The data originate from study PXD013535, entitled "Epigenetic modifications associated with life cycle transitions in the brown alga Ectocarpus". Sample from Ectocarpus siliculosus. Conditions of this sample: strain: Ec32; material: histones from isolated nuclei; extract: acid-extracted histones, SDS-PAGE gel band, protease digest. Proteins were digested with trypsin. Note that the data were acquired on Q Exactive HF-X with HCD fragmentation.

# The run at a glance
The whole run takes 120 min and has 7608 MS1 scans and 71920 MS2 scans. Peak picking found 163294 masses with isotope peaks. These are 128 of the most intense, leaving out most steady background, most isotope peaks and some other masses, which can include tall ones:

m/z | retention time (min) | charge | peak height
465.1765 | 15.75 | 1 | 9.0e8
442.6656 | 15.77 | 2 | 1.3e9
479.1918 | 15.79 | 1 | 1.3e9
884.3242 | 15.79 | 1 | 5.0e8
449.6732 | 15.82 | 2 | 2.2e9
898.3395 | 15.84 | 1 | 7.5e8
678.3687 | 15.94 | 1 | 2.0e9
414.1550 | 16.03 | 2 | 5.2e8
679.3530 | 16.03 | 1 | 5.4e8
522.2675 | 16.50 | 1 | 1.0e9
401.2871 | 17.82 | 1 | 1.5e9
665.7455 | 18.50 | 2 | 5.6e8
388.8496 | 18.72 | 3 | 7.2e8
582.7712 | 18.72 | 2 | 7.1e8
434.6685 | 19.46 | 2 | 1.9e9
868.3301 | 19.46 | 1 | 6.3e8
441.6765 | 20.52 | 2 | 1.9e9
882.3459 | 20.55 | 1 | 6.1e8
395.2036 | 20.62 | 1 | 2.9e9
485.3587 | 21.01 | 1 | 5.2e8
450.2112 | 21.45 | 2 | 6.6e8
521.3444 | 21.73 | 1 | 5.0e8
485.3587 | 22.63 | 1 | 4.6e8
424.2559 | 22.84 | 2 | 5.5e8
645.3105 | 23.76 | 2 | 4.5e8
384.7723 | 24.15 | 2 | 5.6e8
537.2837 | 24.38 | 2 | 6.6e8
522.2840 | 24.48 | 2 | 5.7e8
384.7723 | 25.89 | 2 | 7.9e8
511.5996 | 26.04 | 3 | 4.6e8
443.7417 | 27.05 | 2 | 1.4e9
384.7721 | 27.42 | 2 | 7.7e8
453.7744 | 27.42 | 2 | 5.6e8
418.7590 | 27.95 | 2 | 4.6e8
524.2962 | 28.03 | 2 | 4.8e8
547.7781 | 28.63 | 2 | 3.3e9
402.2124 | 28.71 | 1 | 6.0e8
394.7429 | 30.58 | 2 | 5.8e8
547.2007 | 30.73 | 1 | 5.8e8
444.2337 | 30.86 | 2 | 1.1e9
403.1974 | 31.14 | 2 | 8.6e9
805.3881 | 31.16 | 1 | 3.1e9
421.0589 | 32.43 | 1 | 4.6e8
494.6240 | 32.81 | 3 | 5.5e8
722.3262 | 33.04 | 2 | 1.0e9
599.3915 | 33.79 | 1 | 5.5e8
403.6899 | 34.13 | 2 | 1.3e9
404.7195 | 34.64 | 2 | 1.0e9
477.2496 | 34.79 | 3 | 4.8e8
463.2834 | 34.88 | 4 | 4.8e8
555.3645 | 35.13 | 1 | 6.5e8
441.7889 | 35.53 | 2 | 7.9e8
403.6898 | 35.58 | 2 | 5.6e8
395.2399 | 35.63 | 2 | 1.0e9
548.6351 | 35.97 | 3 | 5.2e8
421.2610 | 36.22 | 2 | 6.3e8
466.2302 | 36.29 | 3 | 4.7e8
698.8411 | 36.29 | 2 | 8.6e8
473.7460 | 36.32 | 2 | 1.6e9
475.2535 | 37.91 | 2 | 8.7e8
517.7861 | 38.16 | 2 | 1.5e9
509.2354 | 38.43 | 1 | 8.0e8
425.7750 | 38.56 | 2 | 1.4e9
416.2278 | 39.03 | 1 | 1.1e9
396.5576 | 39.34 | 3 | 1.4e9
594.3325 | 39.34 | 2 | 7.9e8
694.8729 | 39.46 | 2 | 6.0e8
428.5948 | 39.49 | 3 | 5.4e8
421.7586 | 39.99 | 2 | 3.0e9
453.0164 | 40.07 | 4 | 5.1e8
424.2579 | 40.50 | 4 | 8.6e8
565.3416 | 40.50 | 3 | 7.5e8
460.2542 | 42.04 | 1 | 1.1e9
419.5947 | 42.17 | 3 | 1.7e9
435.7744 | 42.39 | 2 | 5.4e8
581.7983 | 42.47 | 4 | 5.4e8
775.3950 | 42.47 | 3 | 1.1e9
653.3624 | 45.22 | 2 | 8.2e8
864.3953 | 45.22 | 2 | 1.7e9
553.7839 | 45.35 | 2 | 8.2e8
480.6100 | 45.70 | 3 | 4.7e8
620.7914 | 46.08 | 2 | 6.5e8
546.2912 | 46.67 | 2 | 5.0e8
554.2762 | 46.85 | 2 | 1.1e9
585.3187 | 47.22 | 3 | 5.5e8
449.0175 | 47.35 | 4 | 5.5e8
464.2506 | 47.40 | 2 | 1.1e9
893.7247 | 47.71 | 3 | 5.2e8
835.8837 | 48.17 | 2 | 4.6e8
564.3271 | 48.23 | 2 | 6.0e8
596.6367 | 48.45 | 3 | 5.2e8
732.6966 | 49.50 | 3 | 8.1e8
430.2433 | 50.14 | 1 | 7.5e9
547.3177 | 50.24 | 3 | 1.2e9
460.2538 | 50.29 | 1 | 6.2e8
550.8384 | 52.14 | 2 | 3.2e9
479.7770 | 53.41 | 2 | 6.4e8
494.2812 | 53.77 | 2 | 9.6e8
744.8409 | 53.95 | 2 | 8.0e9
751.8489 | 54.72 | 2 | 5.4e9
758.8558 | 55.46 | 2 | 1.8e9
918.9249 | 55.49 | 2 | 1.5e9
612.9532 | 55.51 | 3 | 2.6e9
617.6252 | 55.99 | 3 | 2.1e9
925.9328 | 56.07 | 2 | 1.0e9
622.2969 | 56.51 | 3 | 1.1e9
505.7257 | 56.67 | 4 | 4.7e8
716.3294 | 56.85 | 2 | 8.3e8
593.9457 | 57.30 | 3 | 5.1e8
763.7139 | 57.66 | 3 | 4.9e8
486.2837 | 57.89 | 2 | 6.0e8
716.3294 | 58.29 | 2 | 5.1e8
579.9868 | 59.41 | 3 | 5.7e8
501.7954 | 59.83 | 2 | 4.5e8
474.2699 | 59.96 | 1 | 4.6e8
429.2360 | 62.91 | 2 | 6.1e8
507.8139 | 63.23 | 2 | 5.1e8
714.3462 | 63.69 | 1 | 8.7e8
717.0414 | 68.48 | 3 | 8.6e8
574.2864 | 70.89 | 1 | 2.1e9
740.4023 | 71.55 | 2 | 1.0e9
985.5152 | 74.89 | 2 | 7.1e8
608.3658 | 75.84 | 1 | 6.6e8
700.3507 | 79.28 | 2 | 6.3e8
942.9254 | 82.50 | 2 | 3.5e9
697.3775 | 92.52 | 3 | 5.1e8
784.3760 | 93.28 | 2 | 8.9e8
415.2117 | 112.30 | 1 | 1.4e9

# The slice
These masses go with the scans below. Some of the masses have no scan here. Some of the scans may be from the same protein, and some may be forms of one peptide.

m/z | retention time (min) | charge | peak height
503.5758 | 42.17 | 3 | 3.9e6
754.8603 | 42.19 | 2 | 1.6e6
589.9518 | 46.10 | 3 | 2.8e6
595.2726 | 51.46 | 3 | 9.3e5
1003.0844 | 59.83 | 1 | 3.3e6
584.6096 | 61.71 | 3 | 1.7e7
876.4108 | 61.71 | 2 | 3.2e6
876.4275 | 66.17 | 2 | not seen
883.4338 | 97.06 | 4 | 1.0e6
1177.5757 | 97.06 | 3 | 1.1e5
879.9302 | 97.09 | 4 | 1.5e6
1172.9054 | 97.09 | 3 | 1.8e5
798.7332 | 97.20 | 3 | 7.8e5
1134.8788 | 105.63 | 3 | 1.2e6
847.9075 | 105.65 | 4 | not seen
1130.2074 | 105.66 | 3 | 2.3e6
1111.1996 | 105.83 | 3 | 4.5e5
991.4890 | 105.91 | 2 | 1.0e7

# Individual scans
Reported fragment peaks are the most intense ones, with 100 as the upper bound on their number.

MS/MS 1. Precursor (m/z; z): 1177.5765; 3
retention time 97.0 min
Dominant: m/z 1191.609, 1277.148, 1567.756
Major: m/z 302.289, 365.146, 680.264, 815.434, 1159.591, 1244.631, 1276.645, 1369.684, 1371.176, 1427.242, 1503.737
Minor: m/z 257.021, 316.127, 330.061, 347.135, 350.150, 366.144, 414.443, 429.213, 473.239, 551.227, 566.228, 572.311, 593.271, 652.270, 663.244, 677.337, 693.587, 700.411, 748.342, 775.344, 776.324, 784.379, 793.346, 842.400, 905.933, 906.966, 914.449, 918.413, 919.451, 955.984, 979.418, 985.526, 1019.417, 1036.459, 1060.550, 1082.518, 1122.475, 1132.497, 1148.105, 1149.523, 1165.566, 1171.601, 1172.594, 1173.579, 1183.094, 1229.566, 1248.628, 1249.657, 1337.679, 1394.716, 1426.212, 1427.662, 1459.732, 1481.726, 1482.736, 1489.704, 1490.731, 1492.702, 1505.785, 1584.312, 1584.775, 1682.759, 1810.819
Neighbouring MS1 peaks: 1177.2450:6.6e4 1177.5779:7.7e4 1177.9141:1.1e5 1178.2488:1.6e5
Fragment annotation:
y5 677.337
y7 +EL 919.451
y8 +Y 1082.518
y9 +M(ox) 1229.566
y13 1567.756
y13++ 784.379
y14 +D 1682.759
y15++ +K 905.933
y20++ 1191.609
y22++ +GL 1276.645
y23++ +W 1369.684
y24++ +L 1426.212
y25++ +E 1490.731
b3 +NSY 365.146
b4 +W 551.227
b5 +E 680.264
b6 +L 793.346
b7 +W 979.418
b8 +G 1036.459
b9 +L 1149.523
b23++ 1371.176
b24++ +L 1427.662
y9-CH4SO 1165.566
y20-CH4SO++ 1159.591
y20-NH3++ 1183.094
y23-CH4SO++ 1337.679
y25-H2O++ 1481.726
b3-H2O 347.135
b5-NH3 663.244
b6-H2O 775.344
b6-NH3 776.324
b8-NH3 1019.417
b9-NH3 1132.497
b12-NH3 1489.704
a5 652.270
int. WE 316.127
int. YW 350.150
int. WEL 429.213
int. PLFD 473.239
y22++ M+1 1277.148
Peptide: NSYWELWGLPLFDVKDPAAVM(ox)YELAEC(cam)R(me)K (highly likely); alternatively NSYWELWGLPLFDVKDPAAVM(ox)YELAEC(cam)RK(me) (less likely)

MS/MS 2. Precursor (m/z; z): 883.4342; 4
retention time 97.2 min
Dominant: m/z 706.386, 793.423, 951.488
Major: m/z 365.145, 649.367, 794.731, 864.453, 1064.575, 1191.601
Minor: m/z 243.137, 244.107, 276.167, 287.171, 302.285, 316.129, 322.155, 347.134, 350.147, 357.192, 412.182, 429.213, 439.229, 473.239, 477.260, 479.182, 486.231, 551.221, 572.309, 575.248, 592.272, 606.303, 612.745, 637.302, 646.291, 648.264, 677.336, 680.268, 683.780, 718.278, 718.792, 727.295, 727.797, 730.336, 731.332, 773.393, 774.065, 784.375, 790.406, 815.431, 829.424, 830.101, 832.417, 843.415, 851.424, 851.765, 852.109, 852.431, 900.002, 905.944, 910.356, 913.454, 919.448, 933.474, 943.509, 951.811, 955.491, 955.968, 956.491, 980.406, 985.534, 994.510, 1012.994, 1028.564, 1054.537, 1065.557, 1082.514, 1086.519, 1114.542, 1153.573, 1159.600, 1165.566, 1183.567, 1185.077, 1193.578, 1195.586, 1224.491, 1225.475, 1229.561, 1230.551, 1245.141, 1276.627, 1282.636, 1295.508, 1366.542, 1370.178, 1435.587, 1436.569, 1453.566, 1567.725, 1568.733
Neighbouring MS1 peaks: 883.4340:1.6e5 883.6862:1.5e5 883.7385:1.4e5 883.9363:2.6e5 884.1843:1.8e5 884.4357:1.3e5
Same neutral mass as scan 1, in a different charge state and at about the same time. Recurring here: scan 1's b5, y5, y8, y9, y13++, y15++, y20++ and y22++.
Fragment annotation:
y3 +C(cam)R(me)K 477.260
y4 +E 606.303
y5 +A 677.336
y8 +YEL 1082.514
y9 +M(ox) 1229.561
y13++ 784.375
y15++ +KD 905.944
y16++ +V 955.491
y17++ +D 1012.994
y18++ +F 1086.519
y20++ +PL 1191.601
y20+++ 794.731
y21+++ +L 832.417
y22++ +G 1276.627
y22+++ 851.424
y23+++ +W 913.454
b3 +NSY 365.145
b4 +W 551.221
b5 +E 680.268
y6-NH3 773.393
y9-CH4SO 1165.566
y20-CH4SO++ 1159.600
b3-H2O 347.134
int. LWG 357.192
int. WEL 429.213
int. PLFD 473.239
int. ELWG 486.231
int. PLFDV 572.309
int. YWEL 592.272
y22+++ M+1 851.765
Peptide: NSYWELWGLPLFDVKDPAAVM(ox)YELAEC(cam)R(me)K (highly likely); alternatively NSYWELWGLPLFDVKDPAAVM(ox)YELAEC(cam)RK(me) (less likely)

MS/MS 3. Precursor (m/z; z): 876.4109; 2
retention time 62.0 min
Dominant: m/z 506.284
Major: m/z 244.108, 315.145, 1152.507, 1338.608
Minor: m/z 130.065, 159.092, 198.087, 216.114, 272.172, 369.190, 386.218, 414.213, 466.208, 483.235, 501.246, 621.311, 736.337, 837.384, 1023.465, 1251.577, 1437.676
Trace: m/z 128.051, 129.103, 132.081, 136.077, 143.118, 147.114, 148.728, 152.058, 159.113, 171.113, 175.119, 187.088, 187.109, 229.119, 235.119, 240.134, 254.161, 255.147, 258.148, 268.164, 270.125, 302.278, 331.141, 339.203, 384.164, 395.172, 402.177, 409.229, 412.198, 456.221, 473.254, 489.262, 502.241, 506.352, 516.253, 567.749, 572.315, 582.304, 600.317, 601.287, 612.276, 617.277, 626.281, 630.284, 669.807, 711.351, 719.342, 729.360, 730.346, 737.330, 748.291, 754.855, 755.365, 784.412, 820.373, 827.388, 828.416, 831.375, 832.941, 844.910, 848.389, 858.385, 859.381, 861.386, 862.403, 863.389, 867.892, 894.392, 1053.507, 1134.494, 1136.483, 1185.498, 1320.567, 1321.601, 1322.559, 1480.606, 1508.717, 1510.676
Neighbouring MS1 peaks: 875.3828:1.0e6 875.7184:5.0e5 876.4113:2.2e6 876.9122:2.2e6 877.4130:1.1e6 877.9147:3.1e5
Fragment annotation:
y1 +R 175.119
y2 +P 272.172
y3 +H 409.229
y4 +P 506.284
y5 +D 621.311
y6 +D 736.337
y7 +T 837.384
y8 +W 1023.465
y9 +E 1152.507
y10 +V 1251.577
y11 +S 1338.608
y11++ 669.807
y12 +V 1437.676
y12++ 719.342
y13 +A 1508.717
y13++ 754.855
b2 +GW 244.108
b3 +A 315.145
b4 +V 414.213
b5 +S 501.246
b6 +V 600.317
b7 +E 729.360
y2-H2O 254.161
y2-NH3 255.147
y4-NH3 489.262
y9-H2O 1134.494
y9-H2O++ 567.749
b5-H2O 483.235
b6-H2O 582.304
b7-H2O 711.351
a2 216.114
a4 386.218
a5 473.254
a6 572.315
p-NH3++ 867.892
int. AV-CO 143.118
int. VS-CO 159.113
int. AV 171.113
int. VS 187.109
int. VE 229.119
int. PH 235.119
imm. W 159.092
Peptide: GWAVSVEWTDDPHPR (almost certain)

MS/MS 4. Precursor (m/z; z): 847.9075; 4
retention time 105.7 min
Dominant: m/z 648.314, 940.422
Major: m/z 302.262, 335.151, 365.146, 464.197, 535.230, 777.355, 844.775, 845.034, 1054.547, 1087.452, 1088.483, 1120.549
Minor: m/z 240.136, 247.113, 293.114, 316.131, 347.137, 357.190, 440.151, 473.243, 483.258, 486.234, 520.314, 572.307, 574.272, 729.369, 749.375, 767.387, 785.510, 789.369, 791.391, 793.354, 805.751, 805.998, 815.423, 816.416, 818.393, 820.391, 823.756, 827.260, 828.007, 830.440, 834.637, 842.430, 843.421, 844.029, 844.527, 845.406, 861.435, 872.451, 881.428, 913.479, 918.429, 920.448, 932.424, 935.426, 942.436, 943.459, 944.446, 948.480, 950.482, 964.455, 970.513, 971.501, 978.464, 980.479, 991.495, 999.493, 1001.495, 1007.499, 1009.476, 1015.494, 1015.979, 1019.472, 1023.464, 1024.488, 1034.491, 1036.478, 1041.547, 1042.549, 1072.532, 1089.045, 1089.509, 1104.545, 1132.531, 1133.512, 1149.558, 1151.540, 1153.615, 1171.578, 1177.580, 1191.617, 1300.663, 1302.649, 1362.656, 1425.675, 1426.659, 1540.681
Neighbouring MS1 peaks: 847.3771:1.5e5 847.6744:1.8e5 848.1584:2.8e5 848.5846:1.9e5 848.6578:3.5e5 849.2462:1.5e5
Against scan 1, the neutral mass is about 142.11 Da lighter. Recurring here: scan 1's b3 and b6. Shifted by that mass: scan 1's y5 to 535.230 (y4 here), y7 to 777.355 (y6 here), y8 to 940.422 (y7 here), y9 to 1087.452 (y8 here), y13 to 1425.675 (y12 here).
Fragment annotation:
y2 +C(cam)R 335.151
y3 +E 464.197
y4 +A 535.230
y5 +L 648.314
y6 +E 777.355
y7 +Y 940.422
y8 +M(ox) 1087.452
y12 1425.675
y13 +D 1540.681
y19++ 1120.549
b3 +NSY 365.146
b6 +WEL 793.354
y8-CH4SO 1023.464
b3-H2O 347.137
b23-NH3++ 1362.656
int. PAA 240.136
int. LWG 357.190
int. M(ox)YE 440.151
int. PLFD 473.243
int. ELWG 486.234
int. PLFDV 572.307
Peptide: NSYWELWGLPLFDVKDPAAVM(ox)YELAEC(cam)R (highly likely)

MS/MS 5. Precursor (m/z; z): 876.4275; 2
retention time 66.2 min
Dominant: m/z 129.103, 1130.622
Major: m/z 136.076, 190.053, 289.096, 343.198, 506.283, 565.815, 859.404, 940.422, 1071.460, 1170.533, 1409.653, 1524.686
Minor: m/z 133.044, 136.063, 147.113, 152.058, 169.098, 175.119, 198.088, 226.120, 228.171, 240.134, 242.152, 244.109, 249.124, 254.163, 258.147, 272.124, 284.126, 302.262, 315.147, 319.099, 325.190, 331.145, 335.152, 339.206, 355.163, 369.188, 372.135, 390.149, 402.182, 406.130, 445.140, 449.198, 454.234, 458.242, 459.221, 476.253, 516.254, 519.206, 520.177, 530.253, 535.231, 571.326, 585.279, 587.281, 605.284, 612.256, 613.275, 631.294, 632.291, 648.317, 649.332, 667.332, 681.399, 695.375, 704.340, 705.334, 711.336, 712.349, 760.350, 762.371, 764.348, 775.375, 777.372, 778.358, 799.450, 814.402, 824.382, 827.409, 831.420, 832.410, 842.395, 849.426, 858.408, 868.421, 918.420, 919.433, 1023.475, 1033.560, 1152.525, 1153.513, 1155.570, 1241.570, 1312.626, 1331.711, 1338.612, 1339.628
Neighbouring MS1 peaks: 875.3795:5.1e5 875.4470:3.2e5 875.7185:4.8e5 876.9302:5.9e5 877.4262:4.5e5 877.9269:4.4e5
Compared with scan 4, this peptide measures about 1636.76 Da lighter. The peaks in common include scan 4's y2, y4, y5 and y7.
Fragment annotation:
y1 +R 175.119
y2 +C(cam) 335.152
y4 +AE 535.231
y5 +L 648.317
y7 +YE 940.422
y8 +M 1071.460
y9 +V 1170.533
y10 +A 1241.570
y12 +PA 1409.653
y12++ 705.334
y13 +D 1524.686
b2 +VK 228.171
b3 +D 343.198
b7 681.399
y5-NH3 631.294
y9-H2O 1152.525
y9-NH3 1153.513
b3-H2O 325.190
int. PAA 240.134
int. AAV 242.152
int. DPA 284.126
int. PAAV 339.206
int. DPAA 355.163
imm. C(cam) 133.044
imm. Y 136.076
Peptide: VKDPAAVMYELAEC(cam)R (almost certain)

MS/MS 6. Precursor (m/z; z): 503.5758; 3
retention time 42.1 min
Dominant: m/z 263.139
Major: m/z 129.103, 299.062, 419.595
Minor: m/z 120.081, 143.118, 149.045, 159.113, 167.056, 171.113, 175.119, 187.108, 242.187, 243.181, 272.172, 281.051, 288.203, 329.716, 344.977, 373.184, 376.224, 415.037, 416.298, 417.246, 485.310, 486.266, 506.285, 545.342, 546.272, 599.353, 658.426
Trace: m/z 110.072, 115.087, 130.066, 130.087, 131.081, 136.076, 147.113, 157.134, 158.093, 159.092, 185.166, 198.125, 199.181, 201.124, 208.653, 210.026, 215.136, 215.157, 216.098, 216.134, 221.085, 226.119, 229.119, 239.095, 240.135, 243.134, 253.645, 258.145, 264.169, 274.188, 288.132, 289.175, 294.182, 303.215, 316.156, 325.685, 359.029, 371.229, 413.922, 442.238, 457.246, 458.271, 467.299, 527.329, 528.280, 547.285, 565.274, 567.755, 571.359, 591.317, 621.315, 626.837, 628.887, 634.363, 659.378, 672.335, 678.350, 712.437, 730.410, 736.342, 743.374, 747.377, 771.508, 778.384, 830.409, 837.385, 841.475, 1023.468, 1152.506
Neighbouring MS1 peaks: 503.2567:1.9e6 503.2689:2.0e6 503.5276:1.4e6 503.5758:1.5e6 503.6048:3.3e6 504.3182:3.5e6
Compared with scan 3, the neutral mass is about 243.10 Da lighter. The peaks in common include that scan's y1, y2, y4, y5, y6, y7, y8 and y9. Moved by the same mass: that scan's b4 to 171.113 (b2 here), b5 to 258.145 (b3 here).
Fragment annotation:
y1 +R 175.119
y2 +P 272.172
y4 +PH 506.285
y4++ 253.645
y5 +D 621.315
y6 +D 736.342
y7 +T 837.385
y8 +W 1023.468
y9 +E 1152.506
b2 +AV 171.113
b3 +S 258.145
b6 +VEW 672.335
y1-NH3 158.093
y9-H2O++ 567.755
b3-H2O 240.135
a2 143.118
imm. H 110.072
imm. W 159.092
Peptide: AVSVEWTDDPHPR (almost certain)

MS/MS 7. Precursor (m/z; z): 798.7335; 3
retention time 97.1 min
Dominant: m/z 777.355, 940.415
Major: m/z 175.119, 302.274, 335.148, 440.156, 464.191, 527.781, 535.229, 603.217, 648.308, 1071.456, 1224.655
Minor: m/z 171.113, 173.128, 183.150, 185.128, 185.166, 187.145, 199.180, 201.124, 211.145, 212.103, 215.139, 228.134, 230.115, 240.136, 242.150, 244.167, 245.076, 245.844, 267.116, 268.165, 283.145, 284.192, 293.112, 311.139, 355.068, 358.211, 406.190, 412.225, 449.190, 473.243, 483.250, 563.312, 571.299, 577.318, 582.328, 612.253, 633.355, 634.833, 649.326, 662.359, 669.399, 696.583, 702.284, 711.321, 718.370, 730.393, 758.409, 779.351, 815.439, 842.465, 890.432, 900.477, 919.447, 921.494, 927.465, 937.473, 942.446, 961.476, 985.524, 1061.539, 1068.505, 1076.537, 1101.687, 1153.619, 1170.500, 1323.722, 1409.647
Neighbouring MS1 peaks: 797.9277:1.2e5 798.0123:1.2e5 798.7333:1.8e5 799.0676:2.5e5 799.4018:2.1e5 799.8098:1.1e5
Against scan 5, the neutral mass is about 642.34 Da heavier. Shared peaks include that scan's y1, y2, y4, y5, y7, y8 and y12. Moved by the same mass: scan 5's b3 to 985.524 (b9 here), b7 to 1323.722 (b13 here).
Fragment annotation:
y1 +R 175.119
y2 +C(cam) 335.148
y3 +E 464.191
y4 +A 535.229
y5 +L 648.308
y6 +E 777.355
y7 +Y 940.415
y8 +M 1071.456
y12 1409.647
b2 +GL 171.113
b3 +P 268.165
b9 985.524
b11 +PA 1153.619
b11++ 577.318
b12 +A 1224.655
b13 +V 1323.722
b13++ 662.359
int. AAV 242.150
int. PLF 358.211
Peptide: GLPLFDVKDPAAVMYELAEC(cam)R (almost certain)

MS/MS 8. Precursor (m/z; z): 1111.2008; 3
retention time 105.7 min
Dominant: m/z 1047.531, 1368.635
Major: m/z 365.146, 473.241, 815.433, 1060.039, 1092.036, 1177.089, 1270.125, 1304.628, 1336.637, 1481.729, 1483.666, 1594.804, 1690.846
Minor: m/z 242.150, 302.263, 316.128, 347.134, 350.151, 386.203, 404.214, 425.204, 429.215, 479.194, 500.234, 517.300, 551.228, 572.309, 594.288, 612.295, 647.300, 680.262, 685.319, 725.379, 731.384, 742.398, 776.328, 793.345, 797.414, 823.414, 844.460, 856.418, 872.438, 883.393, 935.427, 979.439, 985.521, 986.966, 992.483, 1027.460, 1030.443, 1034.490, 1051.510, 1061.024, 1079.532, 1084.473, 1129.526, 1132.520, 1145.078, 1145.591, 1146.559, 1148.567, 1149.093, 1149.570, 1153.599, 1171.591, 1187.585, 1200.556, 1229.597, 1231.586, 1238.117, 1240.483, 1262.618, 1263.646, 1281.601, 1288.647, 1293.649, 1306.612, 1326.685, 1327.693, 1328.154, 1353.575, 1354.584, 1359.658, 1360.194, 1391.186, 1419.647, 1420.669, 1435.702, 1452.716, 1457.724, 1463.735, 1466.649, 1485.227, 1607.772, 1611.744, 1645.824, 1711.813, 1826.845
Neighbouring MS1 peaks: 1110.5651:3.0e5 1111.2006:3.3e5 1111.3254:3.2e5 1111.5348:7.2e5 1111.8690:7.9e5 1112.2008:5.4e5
Against scan 4, this peptide measures about 57.02 Da lighter. The peaks in common include scan 4's b3 and b6. Moved by the same mass, divided by the ion's charge: that scan's y7 to 883.393, y8 to 1030.443, y12 to 1368.635, y13 to 1483.666, y19++ to 1092.036.
Fragment annotation:
y7 883.393
y8 +M(ox) 1030.443
y10 +AV 1200.556
y12 +PA 1368.635
y13 +D 1483.666
y14 +K 1611.744
y17++ +FDV 986.966
y19++ +PL 1092.036
y20++ +L 1148.567
y21++ +G 1177.089
y22++ +W 1270.125
y23++ +L 1326.685
y24++ +E 1391.186
b3 +NSY 365.146
b4 +W 551.228
b5 +E 680.262
b6 +L 793.345
b7 +W 979.439
b11 1359.658
b22++ 1306.612
y12-CH4SO 1304.628
y13-NH3 1466.649
y18-H2O++ 1034.490
y19-CH4SO++ 1060.039
b3-H2O 347.134
b6-NH3 776.328
b9-NH3 1132.520
int. AAV 242.150
int. WEL 429.215
int. PLFD 473.241
int. YWE 479.194
int. PLFDV 572.309
Peptide: NSYWELWGLPLFDVKDPAAVM(ox)YELAECR (almost certain)

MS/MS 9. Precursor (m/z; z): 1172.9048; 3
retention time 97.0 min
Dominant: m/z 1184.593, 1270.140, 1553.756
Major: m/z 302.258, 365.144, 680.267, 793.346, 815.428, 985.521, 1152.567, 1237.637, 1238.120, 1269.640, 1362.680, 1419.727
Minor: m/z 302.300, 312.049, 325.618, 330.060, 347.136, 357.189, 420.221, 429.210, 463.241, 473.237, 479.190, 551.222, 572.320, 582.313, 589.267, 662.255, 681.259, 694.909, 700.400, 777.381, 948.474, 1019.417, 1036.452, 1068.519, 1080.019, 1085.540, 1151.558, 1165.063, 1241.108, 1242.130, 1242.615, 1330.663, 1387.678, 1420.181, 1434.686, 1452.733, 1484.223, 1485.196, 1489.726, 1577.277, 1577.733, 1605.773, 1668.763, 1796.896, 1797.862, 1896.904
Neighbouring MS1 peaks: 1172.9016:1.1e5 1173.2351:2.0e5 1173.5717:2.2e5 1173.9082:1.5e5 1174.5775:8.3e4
Compared with scan 1, the neutral mass is about 14.02 Da lighter. Shared peaks include scan 1's b3, b4, b5, b6 and b8. Moved by the same mass, divided by the ion's charge: scan 1's y8 to 1068.519, y13 to 1553.756, y13++ to 777.381, y14 to 1668.763, y20++ to 1184.593.
Fragment annotation:
y3 +C(cam)RK 463.241
y8 1068.519
y13 1553.756
y13++ 777.381
y14 +D 1668.763
y15 +K 1796.896
y16++ +V 948.474
y20++ 1184.593
y21++ +L 1241.108
y22++ +G 1269.640
y23++ +W 1362.680
b3 +NSY 365.144
b4 +W 551.222
b5 +E 680.267
b6 +L 793.346
b8 +WG 1036.452
b20++ 1151.558
y22-CH4SO++ 1237.637
b3-H2O 347.136
b5-H2O 662.255
b8-NH3 1019.417
b12-NH3 1489.726
int. LWG 357.189
int. WEL 429.210
int. PLFD 473.237
int. YWE 479.190
int. PLFDVK 700.400
y22++ M+1 1270.140
Peptide: NSYWELWGLPLFDVKDPAAVM(ox)YELAEC(cam)RK (almost certain)

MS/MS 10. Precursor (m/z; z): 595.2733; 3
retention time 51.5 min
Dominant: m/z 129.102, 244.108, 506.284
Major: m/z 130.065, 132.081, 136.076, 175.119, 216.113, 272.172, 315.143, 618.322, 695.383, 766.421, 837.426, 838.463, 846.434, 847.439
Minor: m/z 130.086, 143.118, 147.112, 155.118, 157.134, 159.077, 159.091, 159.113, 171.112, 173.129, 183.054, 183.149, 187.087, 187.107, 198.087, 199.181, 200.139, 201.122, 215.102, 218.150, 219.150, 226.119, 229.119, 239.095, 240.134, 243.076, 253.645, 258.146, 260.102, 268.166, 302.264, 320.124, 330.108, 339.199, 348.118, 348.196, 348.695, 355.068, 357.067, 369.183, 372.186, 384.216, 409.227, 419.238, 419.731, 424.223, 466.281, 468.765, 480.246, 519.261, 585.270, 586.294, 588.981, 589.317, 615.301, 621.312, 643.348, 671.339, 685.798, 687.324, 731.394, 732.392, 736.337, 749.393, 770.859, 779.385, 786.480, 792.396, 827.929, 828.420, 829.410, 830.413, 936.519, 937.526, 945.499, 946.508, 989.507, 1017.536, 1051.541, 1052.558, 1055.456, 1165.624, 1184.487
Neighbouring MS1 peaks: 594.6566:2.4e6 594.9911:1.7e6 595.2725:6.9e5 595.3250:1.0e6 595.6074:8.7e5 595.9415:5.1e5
Relative to scan 3, this peptide measures about 31.99 Da heavier. Recurring here: that scan's b2, b3, y1, y2, y3, y4, y5 and y6. Shifted by that mass, divided by the ion's charge: scan 3's y8 to 1055.456, y9 to 1184.487, y11++ to 685.798, y13++ to 770.859.
Fragment annotation:
y1 +R 175.119
y2 +P 272.172
y3 +H 409.227
y4 +P 506.284
y4++ 253.645
y5 +D 621.312
y6 +D 736.337
y8 +W(diox)T 1055.456
y9 +E 1184.487
y11++ +SV 685.798
y13++ +AV 770.859
b2 +GW 244.108
b3 +A 315.143
a2 216.113
int. AVS-H2O 240.134
int. AVS 258.146
imm. W 159.091
Peptide: GWAVSVEW(diox)TDDPHPR (highly likely)

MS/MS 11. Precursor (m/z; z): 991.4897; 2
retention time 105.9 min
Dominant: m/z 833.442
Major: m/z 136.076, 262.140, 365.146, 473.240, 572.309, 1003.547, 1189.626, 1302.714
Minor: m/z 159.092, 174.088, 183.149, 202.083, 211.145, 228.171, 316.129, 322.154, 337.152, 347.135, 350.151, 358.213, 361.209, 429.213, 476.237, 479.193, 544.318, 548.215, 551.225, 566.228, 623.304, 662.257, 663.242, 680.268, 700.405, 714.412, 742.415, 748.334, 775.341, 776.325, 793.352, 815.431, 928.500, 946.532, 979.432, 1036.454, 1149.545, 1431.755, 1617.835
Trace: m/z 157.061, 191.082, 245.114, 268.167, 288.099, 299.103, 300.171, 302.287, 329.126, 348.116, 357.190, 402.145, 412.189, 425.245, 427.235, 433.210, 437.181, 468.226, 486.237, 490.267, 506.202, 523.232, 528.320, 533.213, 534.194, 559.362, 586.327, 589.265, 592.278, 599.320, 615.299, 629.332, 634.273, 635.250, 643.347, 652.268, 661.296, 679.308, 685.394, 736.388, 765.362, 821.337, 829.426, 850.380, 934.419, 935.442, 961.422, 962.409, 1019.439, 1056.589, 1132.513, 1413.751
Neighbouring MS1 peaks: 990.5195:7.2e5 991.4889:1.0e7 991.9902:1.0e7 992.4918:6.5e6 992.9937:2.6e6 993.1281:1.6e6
Against scan 8, this peptide measures about 1349.62 Da lighter. Recurring here: that scan's b3, b4, b5, b6 and b7.
Fragment annotation:
y2 +KD 262.140
y3 +V 361.209
y4 +D 476.237
y5 +F 623.304
y6 +L 736.388
y7 +P 833.442
y8 +L 946.532
y9 +G 1003.547
y10 +W 1189.626
y11 +L 1302.714
y12 +E 1431.755
y13 +W 1617.835
b2 +NS 202.083
b3 +Y 365.146
b4 +W 551.225
b5 +E 680.268
b6 +L 793.352
b7 +W 979.432
b8 +G 1036.454
b9 +L 1149.545
y2-NH3 245.114
y7-H2O 815.431
y11-NH3++ 643.347
y12-H2O 1413.751
b3-H2O 347.135
b3-NH3 348.116
b4-H2O 533.213
b4-NH3 534.194
b5-H2O 662.257
b5-NH3 663.242
b6-H2O 775.341
b6-NH3 776.325
b7-H2O 961.422
b7-NH3 962.409
b9-NH3 1132.513
a2 174.088
a3 337.152
a4 523.232
a6 765.362
int. LP-CO 183.149
int. LP 211.145
int. VK 228.171
int. GLP 268.167
int. LW 300.171
int. WE 316.129
int. YW-CO 322.154
int. YW 350.151
int. LWG 357.190
int. PLF 358.213
int. WEL 429.213
int. SYW 437.181
int. PLFD 473.240
int. YWE 479.193
int. ELWG 486.237
int. FDVK 490.267
int. SYWE 566.228
int. PLFDV 572.309
int. YWEL 592.278
int. PLFDVK 700.405
imm. Y 136.076
imm. W 159.092
Peptide: NSYWELWGLPLFDVKD (almost certain)

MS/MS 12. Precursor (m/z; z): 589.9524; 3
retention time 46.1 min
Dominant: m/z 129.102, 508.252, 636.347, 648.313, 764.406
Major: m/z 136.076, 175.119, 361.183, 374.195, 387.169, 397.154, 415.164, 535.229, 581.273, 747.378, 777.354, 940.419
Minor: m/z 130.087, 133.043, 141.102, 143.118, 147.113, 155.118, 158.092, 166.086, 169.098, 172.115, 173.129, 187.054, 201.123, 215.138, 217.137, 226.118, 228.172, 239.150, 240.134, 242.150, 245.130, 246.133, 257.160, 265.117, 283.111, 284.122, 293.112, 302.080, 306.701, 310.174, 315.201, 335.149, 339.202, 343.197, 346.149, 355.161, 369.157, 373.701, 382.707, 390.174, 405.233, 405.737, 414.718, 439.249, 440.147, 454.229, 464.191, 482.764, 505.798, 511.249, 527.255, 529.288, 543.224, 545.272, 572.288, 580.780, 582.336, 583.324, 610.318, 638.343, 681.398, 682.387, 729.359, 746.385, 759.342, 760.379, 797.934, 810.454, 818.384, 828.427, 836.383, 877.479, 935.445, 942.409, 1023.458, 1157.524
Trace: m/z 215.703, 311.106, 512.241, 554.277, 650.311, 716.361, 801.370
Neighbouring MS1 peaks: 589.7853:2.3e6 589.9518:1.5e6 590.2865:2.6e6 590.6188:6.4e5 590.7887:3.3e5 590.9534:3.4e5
Relative to scan 5, this peptide measures about 15.99 Da heavier. Recurring here: that scan's b2, b3, b7, y1, y2, y4, y5 and y7.
Fragment annotation:
y1 +R 175.119
y2 +C(cam) 335.149
y3 +E 464.191
y4 +A 535.229
y5 +L 648.313
y6 +E 777.354
y7 +Y 940.419
b2 +VK 228.172
b3 +D 343.197
b7 681.398
b8 +M(ox) 828.427
b8++ 414.718
y1-NH3 158.092
y6-H2O 759.342
y8-CH4SO 1023.458
a3 315.201
int. PAA 240.134
int. AAV 242.150
int. DPA 284.122
int. PAAV 339.202
int. DPAA 355.161
int. M(ox)YE 440.147
imm. C(cam) 133.043
imm. Y 136.076
Peptide: VKDPAAVM(ox)YELAEC(cam)R (almost certain)

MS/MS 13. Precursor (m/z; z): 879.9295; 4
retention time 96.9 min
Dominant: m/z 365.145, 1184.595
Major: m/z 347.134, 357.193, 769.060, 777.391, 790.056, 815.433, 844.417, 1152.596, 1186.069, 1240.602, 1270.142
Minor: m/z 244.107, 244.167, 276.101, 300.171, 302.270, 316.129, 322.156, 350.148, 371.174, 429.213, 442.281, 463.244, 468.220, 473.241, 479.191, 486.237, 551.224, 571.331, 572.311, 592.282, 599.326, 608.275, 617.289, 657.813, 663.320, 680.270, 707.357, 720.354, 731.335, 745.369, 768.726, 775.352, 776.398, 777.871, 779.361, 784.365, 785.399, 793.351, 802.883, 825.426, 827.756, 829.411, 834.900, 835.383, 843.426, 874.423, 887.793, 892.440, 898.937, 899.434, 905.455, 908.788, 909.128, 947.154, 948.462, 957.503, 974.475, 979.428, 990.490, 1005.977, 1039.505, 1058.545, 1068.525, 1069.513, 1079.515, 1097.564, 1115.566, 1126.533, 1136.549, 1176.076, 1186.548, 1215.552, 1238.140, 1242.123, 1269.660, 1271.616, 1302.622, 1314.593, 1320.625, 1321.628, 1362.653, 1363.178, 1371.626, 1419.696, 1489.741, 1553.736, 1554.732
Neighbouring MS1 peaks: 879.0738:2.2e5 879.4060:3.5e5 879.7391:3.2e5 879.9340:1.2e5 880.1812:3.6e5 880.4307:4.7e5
The same neutral mass as scan 9, at another charge and at about the same time. The peaks in common include that scan's b6, y3, y8, y13, y13++, y16++, y20++ and y22++.
Fragment annotation:
y3 +C(cam)RK 463.244
y4 +E 592.282
y5 +A 663.320
y6 +L 776.398
y7 +E 905.455
y8 +Y 1068.525
y9 +M(ox) 1215.552
y9++ 608.275
y10 +V 1314.593
y10++ 657.813
y12+++ +AA 486.237
y13 +P 1553.736
y13++ 777.391
y14++ +D 834.900
y15++ +K 898.937
y16++ +V 948.462
y17++ +D 1005.977
y18++ +F 1079.515
y20++ +PL 1184.595
y20+++ 790.056
y21+++ +L 827.756
y22++ +G 1269.660
y23+++ +W 908.788
b3 +NSY 365.145
b4 +W 551.224
b5 +E 680.270
b6 +L 793.351
b7 +W 979.428
y20-NH3++ 1176.076
b3-H2O 347.134
b6-H2O 775.352
b12-NH3 1489.741
b23-NH3++ 1362.653
int. WG 244.107
int. LW 300.171
int. WE 316.129
int. YW-CO 322.156
int. YW 350.148
int. LWG 357.193
int. WEL 429.213
int. PLFD 473.241
int. YWE 479.191
int. PLFDV 572.311
y23+++ M+1 909.128
y13 M+1 1554.732
Peptide: NSYWELWGLPLFDVKDPAAVM(ox)YELAEC(cam)RK (almost certain)

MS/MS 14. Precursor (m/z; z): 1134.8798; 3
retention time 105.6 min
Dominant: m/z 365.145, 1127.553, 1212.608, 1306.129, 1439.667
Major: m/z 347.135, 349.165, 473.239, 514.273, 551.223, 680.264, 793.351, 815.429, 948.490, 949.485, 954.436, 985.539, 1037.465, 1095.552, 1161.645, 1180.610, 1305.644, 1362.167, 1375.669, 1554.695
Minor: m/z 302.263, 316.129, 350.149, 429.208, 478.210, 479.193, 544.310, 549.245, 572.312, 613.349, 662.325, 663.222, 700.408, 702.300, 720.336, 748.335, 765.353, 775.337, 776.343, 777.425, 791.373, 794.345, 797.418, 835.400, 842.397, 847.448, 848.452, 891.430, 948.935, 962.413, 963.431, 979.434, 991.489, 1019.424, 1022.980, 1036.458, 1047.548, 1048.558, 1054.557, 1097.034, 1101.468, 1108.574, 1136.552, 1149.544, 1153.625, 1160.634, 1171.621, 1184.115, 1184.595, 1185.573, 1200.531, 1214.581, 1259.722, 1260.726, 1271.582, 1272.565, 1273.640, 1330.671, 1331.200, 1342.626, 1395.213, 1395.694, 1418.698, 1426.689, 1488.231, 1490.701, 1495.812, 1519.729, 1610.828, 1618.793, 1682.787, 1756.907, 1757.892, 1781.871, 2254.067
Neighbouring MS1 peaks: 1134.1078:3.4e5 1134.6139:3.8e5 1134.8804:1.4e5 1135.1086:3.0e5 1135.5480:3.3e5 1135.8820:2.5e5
Against scan 4, the neutral mass is about 14.02 Da heavier. Recurring here: scan 4's b3 and b6. Shifted by that mass: that scan's y2 to 349.165, y3 to 478.210, y4 to 549.245, y5 to 662.325, y6 to 791.373.
Fragment annotation:
y2 +C(cam)R(me) 349.165
y3 +E 478.210
y4 +A 549.245
y5 +L 662.325
y6 +E 791.373
y7 +Y 954.436
y8 +M(ox) 1101.468
y9 +V 1200.531
y10 +A 1271.582
y11 +A 1342.626
y12 +P 1439.667
y12++ 720.336
y13 +D 1554.695
y14 +K 1682.787
y15 +V 1781.871
y15++ 891.430
y16++ +D 948.935
y19 +PLF 2254.067
y19++ 1127.553
y21++ +GL 1212.608
y22++ +W 1305.644
y23++ +L 1362.167
y24++ +E 1426.689
y25++ +W 1519.729
b3 +NSY 365.145
b4 +W 551.223
b5 +E 680.264
b6 +L 793.351
b7 +W 979.434
b8 +G 1036.458
b9 +L 1149.544
y8-CH4SO 1037.465
y12-CH4SO 1375.669
y13-CH4SO 1490.701
y14-CH4SO 1618.793
y19-CH4SO++ 1095.552
y22-CH4SO++ 1273.640
b3-H2O 347.135
b6-H2O 775.337
b7-NH3 962.413
b8-NH3 1019.424
b24-H2O++ 1418.698
a6 765.353
int. WE 316.129
int. YW 350.149
int. PLFD 473.239
int. YWE 479.193
int. PLFDV 572.312
int. PLFDVK 700.408
Peptide: NSYWELWGLPLFDVKDPAAVM(ox)YELAEC(cam)R(me) (almost certain)

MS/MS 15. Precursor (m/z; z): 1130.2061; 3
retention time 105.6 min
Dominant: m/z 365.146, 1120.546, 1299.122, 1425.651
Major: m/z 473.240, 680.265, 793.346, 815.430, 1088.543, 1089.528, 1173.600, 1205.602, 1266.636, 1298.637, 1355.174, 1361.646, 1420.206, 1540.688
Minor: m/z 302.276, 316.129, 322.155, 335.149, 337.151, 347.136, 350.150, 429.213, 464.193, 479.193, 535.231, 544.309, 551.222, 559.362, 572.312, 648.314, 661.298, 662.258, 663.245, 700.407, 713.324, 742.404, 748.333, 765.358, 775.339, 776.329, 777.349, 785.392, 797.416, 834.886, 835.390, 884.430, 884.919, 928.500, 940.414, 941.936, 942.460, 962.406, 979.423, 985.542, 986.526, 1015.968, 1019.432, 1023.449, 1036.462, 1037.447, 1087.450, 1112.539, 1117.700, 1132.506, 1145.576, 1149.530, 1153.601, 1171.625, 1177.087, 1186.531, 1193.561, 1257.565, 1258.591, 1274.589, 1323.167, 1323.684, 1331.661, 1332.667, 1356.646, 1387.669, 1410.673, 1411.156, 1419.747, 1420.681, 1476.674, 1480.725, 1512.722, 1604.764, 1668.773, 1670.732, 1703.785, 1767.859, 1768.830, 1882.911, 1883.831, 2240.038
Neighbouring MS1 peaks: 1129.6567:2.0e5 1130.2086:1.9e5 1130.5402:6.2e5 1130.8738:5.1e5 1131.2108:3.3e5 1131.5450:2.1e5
Same neutral mass as scan 4, at another charge and at about the same time. The peaks in common include that scan's y4, y5, y6, y7, y8, y12, y13 and y19++.
Fragment annotation:
y2 +C(cam)R 335.149
y3 +E 464.193
y4 +A 535.231
y5 +L 648.314
y6 +E 777.349
y7 +Y 940.414
y8 +M(ox) 1087.450
y9 +V 1186.531
y10 +A 1257.565
y12 +PA 1425.651
y12++ 713.324
y13 +D 1540.688
y14 +K 1668.773
y14++ 834.886
y15 +V 1767.859
y15++ 884.430
y16++ +D 941.936
y19 +PLF 2240.038
y19++ 1120.546
y20++ +L 1177.087
y21++ +G 1205.602
y22++ +W 1298.637
y23++ +L 1355.174
y25++ +WE 1512.722
b3 +NSY 365.146
b4 +W 551.222
b5 +E 680.265
b6 +L 793.346
b7 +W 979.423
b8 +G 1036.462
b9 +L 1149.530
y10-CH4SO 1193.561
y12-CH4SO 1361.646
y13-CH4SO 1476.674
y19-CH4SO++ 1088.543
y21-CH4SO++ 1173.600
y22-CH4SO++ 1266.636
y24-H2O++ 1410.673
y24-NH3++ 1411.156
b3-H2O 347.136
b5-H2O 662.258
b5-NH3 663.245
b6-H2O 775.339
b6-NH3 776.329
b7-NH3 962.406
b8-NH3 1019.432
b9-NH3 1132.506
b13-NH3 1604.764
b14-NH3 1703.785
a3 337.151
a6 765.358
int. WE 316.129
int. YW-CO 322.155
int. YW 350.150
int. WEL 429.213
int. PLFD 473.240
int. YWE 479.193
int. PLFDV 572.312
int. PLFDVK 700.407
y14++ M+1 835.390
Peptide: NSYWELWGLPLFDVKDPAAVM(ox)YELAEC(cam)R (almost certain)

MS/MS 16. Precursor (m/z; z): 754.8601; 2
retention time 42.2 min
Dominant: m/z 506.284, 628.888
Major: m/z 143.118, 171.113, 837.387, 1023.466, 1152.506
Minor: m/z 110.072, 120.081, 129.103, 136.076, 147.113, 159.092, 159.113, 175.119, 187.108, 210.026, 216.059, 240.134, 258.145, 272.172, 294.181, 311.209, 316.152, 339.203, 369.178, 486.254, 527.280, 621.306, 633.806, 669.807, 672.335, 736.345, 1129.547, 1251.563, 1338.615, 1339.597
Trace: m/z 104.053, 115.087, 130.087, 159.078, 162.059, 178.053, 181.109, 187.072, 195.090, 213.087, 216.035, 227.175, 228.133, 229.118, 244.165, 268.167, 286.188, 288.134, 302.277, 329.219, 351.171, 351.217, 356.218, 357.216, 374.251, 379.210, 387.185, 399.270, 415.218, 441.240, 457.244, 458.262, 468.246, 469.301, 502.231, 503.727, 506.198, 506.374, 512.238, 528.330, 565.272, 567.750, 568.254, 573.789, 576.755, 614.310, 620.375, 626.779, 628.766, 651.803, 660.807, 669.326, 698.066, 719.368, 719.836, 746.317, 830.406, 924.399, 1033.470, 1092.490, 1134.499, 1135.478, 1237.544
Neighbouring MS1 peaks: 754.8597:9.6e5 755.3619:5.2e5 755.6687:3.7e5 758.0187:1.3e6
The same neutral mass as scan 6, in a different charge state and at about the same time. The peaks in common include scan 6's y1, y2, y4, y5, y6, y7, y8 and y9.
Fragment annotation:
y1 +R 175.119
y2 +P 272.172
y4 +PH 506.284
y5 +D 621.306
y6 +D 736.345
y7 +T 837.387
y8 +W 1023.466
y8++ 512.238
y9 +E 1152.506
y9++ 576.755
y10 +V 1251.563
y11 +S 1338.615
y11++ 669.807
b2 +AV 171.113
b3 +S 258.145
b4 +V 357.216
b5 +E 486.254
b6 +W 672.335
b11 1237.544
y8-NH3++ 503.727
y9-H2O 1134.499
y9-NH3 1135.478
y9-H2O++ 567.750
y9-NH3++ 568.254
y11-H2O++ 660.807
b3-H2O 240.134
b4-H2O 339.203
b5-H2O 468.246
a2 143.118
a4 329.219
a5 458.262
int. VS-CO 159.113
int. VS 187.108
int. DP 213.087
int. VE 229.118
int. WT 288.134
int. SVE 316.152
int. VSVE 415.218
int. SVEW 502.231
imm. H 110.072
imm. W 159.092
Peptide: AVSVEWTDDPHPR (almost certain)

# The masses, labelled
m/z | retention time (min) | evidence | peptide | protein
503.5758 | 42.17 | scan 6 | AVSVEWTDDPHPR | rbcS
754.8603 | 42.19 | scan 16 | AVSVEWTDDPHPR | rbcS
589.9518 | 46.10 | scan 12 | VKDPAAVM(ox)YELAEC(cam)R | rbcS
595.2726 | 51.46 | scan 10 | GWAVSVEW(diox)TDDPHPR | rbcS
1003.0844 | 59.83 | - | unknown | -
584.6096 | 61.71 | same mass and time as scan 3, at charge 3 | GWAVSVEWTDDPHPR | rbcS
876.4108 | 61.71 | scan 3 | GWAVSVEWTDDPHPR | rbcS
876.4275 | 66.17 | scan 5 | VKDPAAVMYELAEC(cam)R | rbcS
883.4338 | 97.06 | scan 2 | NSYWELWGLPLFDVKDPAAVM(ox)YELAEC(cam)R(me)K (site uncertain) | rbcS
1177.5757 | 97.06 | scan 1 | NSYWELWGLPLFDVKDPAAVM(ox)YELAEC(cam)R(me)K (site uncertain) | rbcS
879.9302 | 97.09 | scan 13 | NSYWELWGLPLFDVKDPAAVM(ox)YELAEC(cam)RK | rbcS
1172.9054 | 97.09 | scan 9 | NSYWELWGLPLFDVKDPAAVM(ox)YELAEC(cam)RK | rbcS
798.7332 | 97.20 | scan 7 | GLPLFDVKDPAAVMYELAEC(cam)R | rbcS
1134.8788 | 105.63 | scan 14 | NSYWELWGLPLFDVKDPAAVM(ox)YELAEC(cam)R(me) | rbcS
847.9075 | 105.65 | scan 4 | NSYWELWGLPLFDVKDPAAVM(ox)YELAEC(cam)R | rbcS
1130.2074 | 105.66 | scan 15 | NSYWELWGLPLFDVKDPAAVM(ox)YELAEC(cam)R | rbcS
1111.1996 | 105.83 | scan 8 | NSYWELWGLPLFDVKDPAAVM(ox)YELAECR | rbcS
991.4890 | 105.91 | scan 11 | NSYWELWGLPLFDVKD | rbcS

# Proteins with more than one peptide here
- Scans 1, 2, 3, 4, 5, 6, 7, 8, 9, 10, 11, 12, 13, 14, 15 and 16: 7 peptides of Ribulose bisphosphate carboxylase small subunit (rbcS, P24395). These scans cover residues 30-73 of its 139 residues.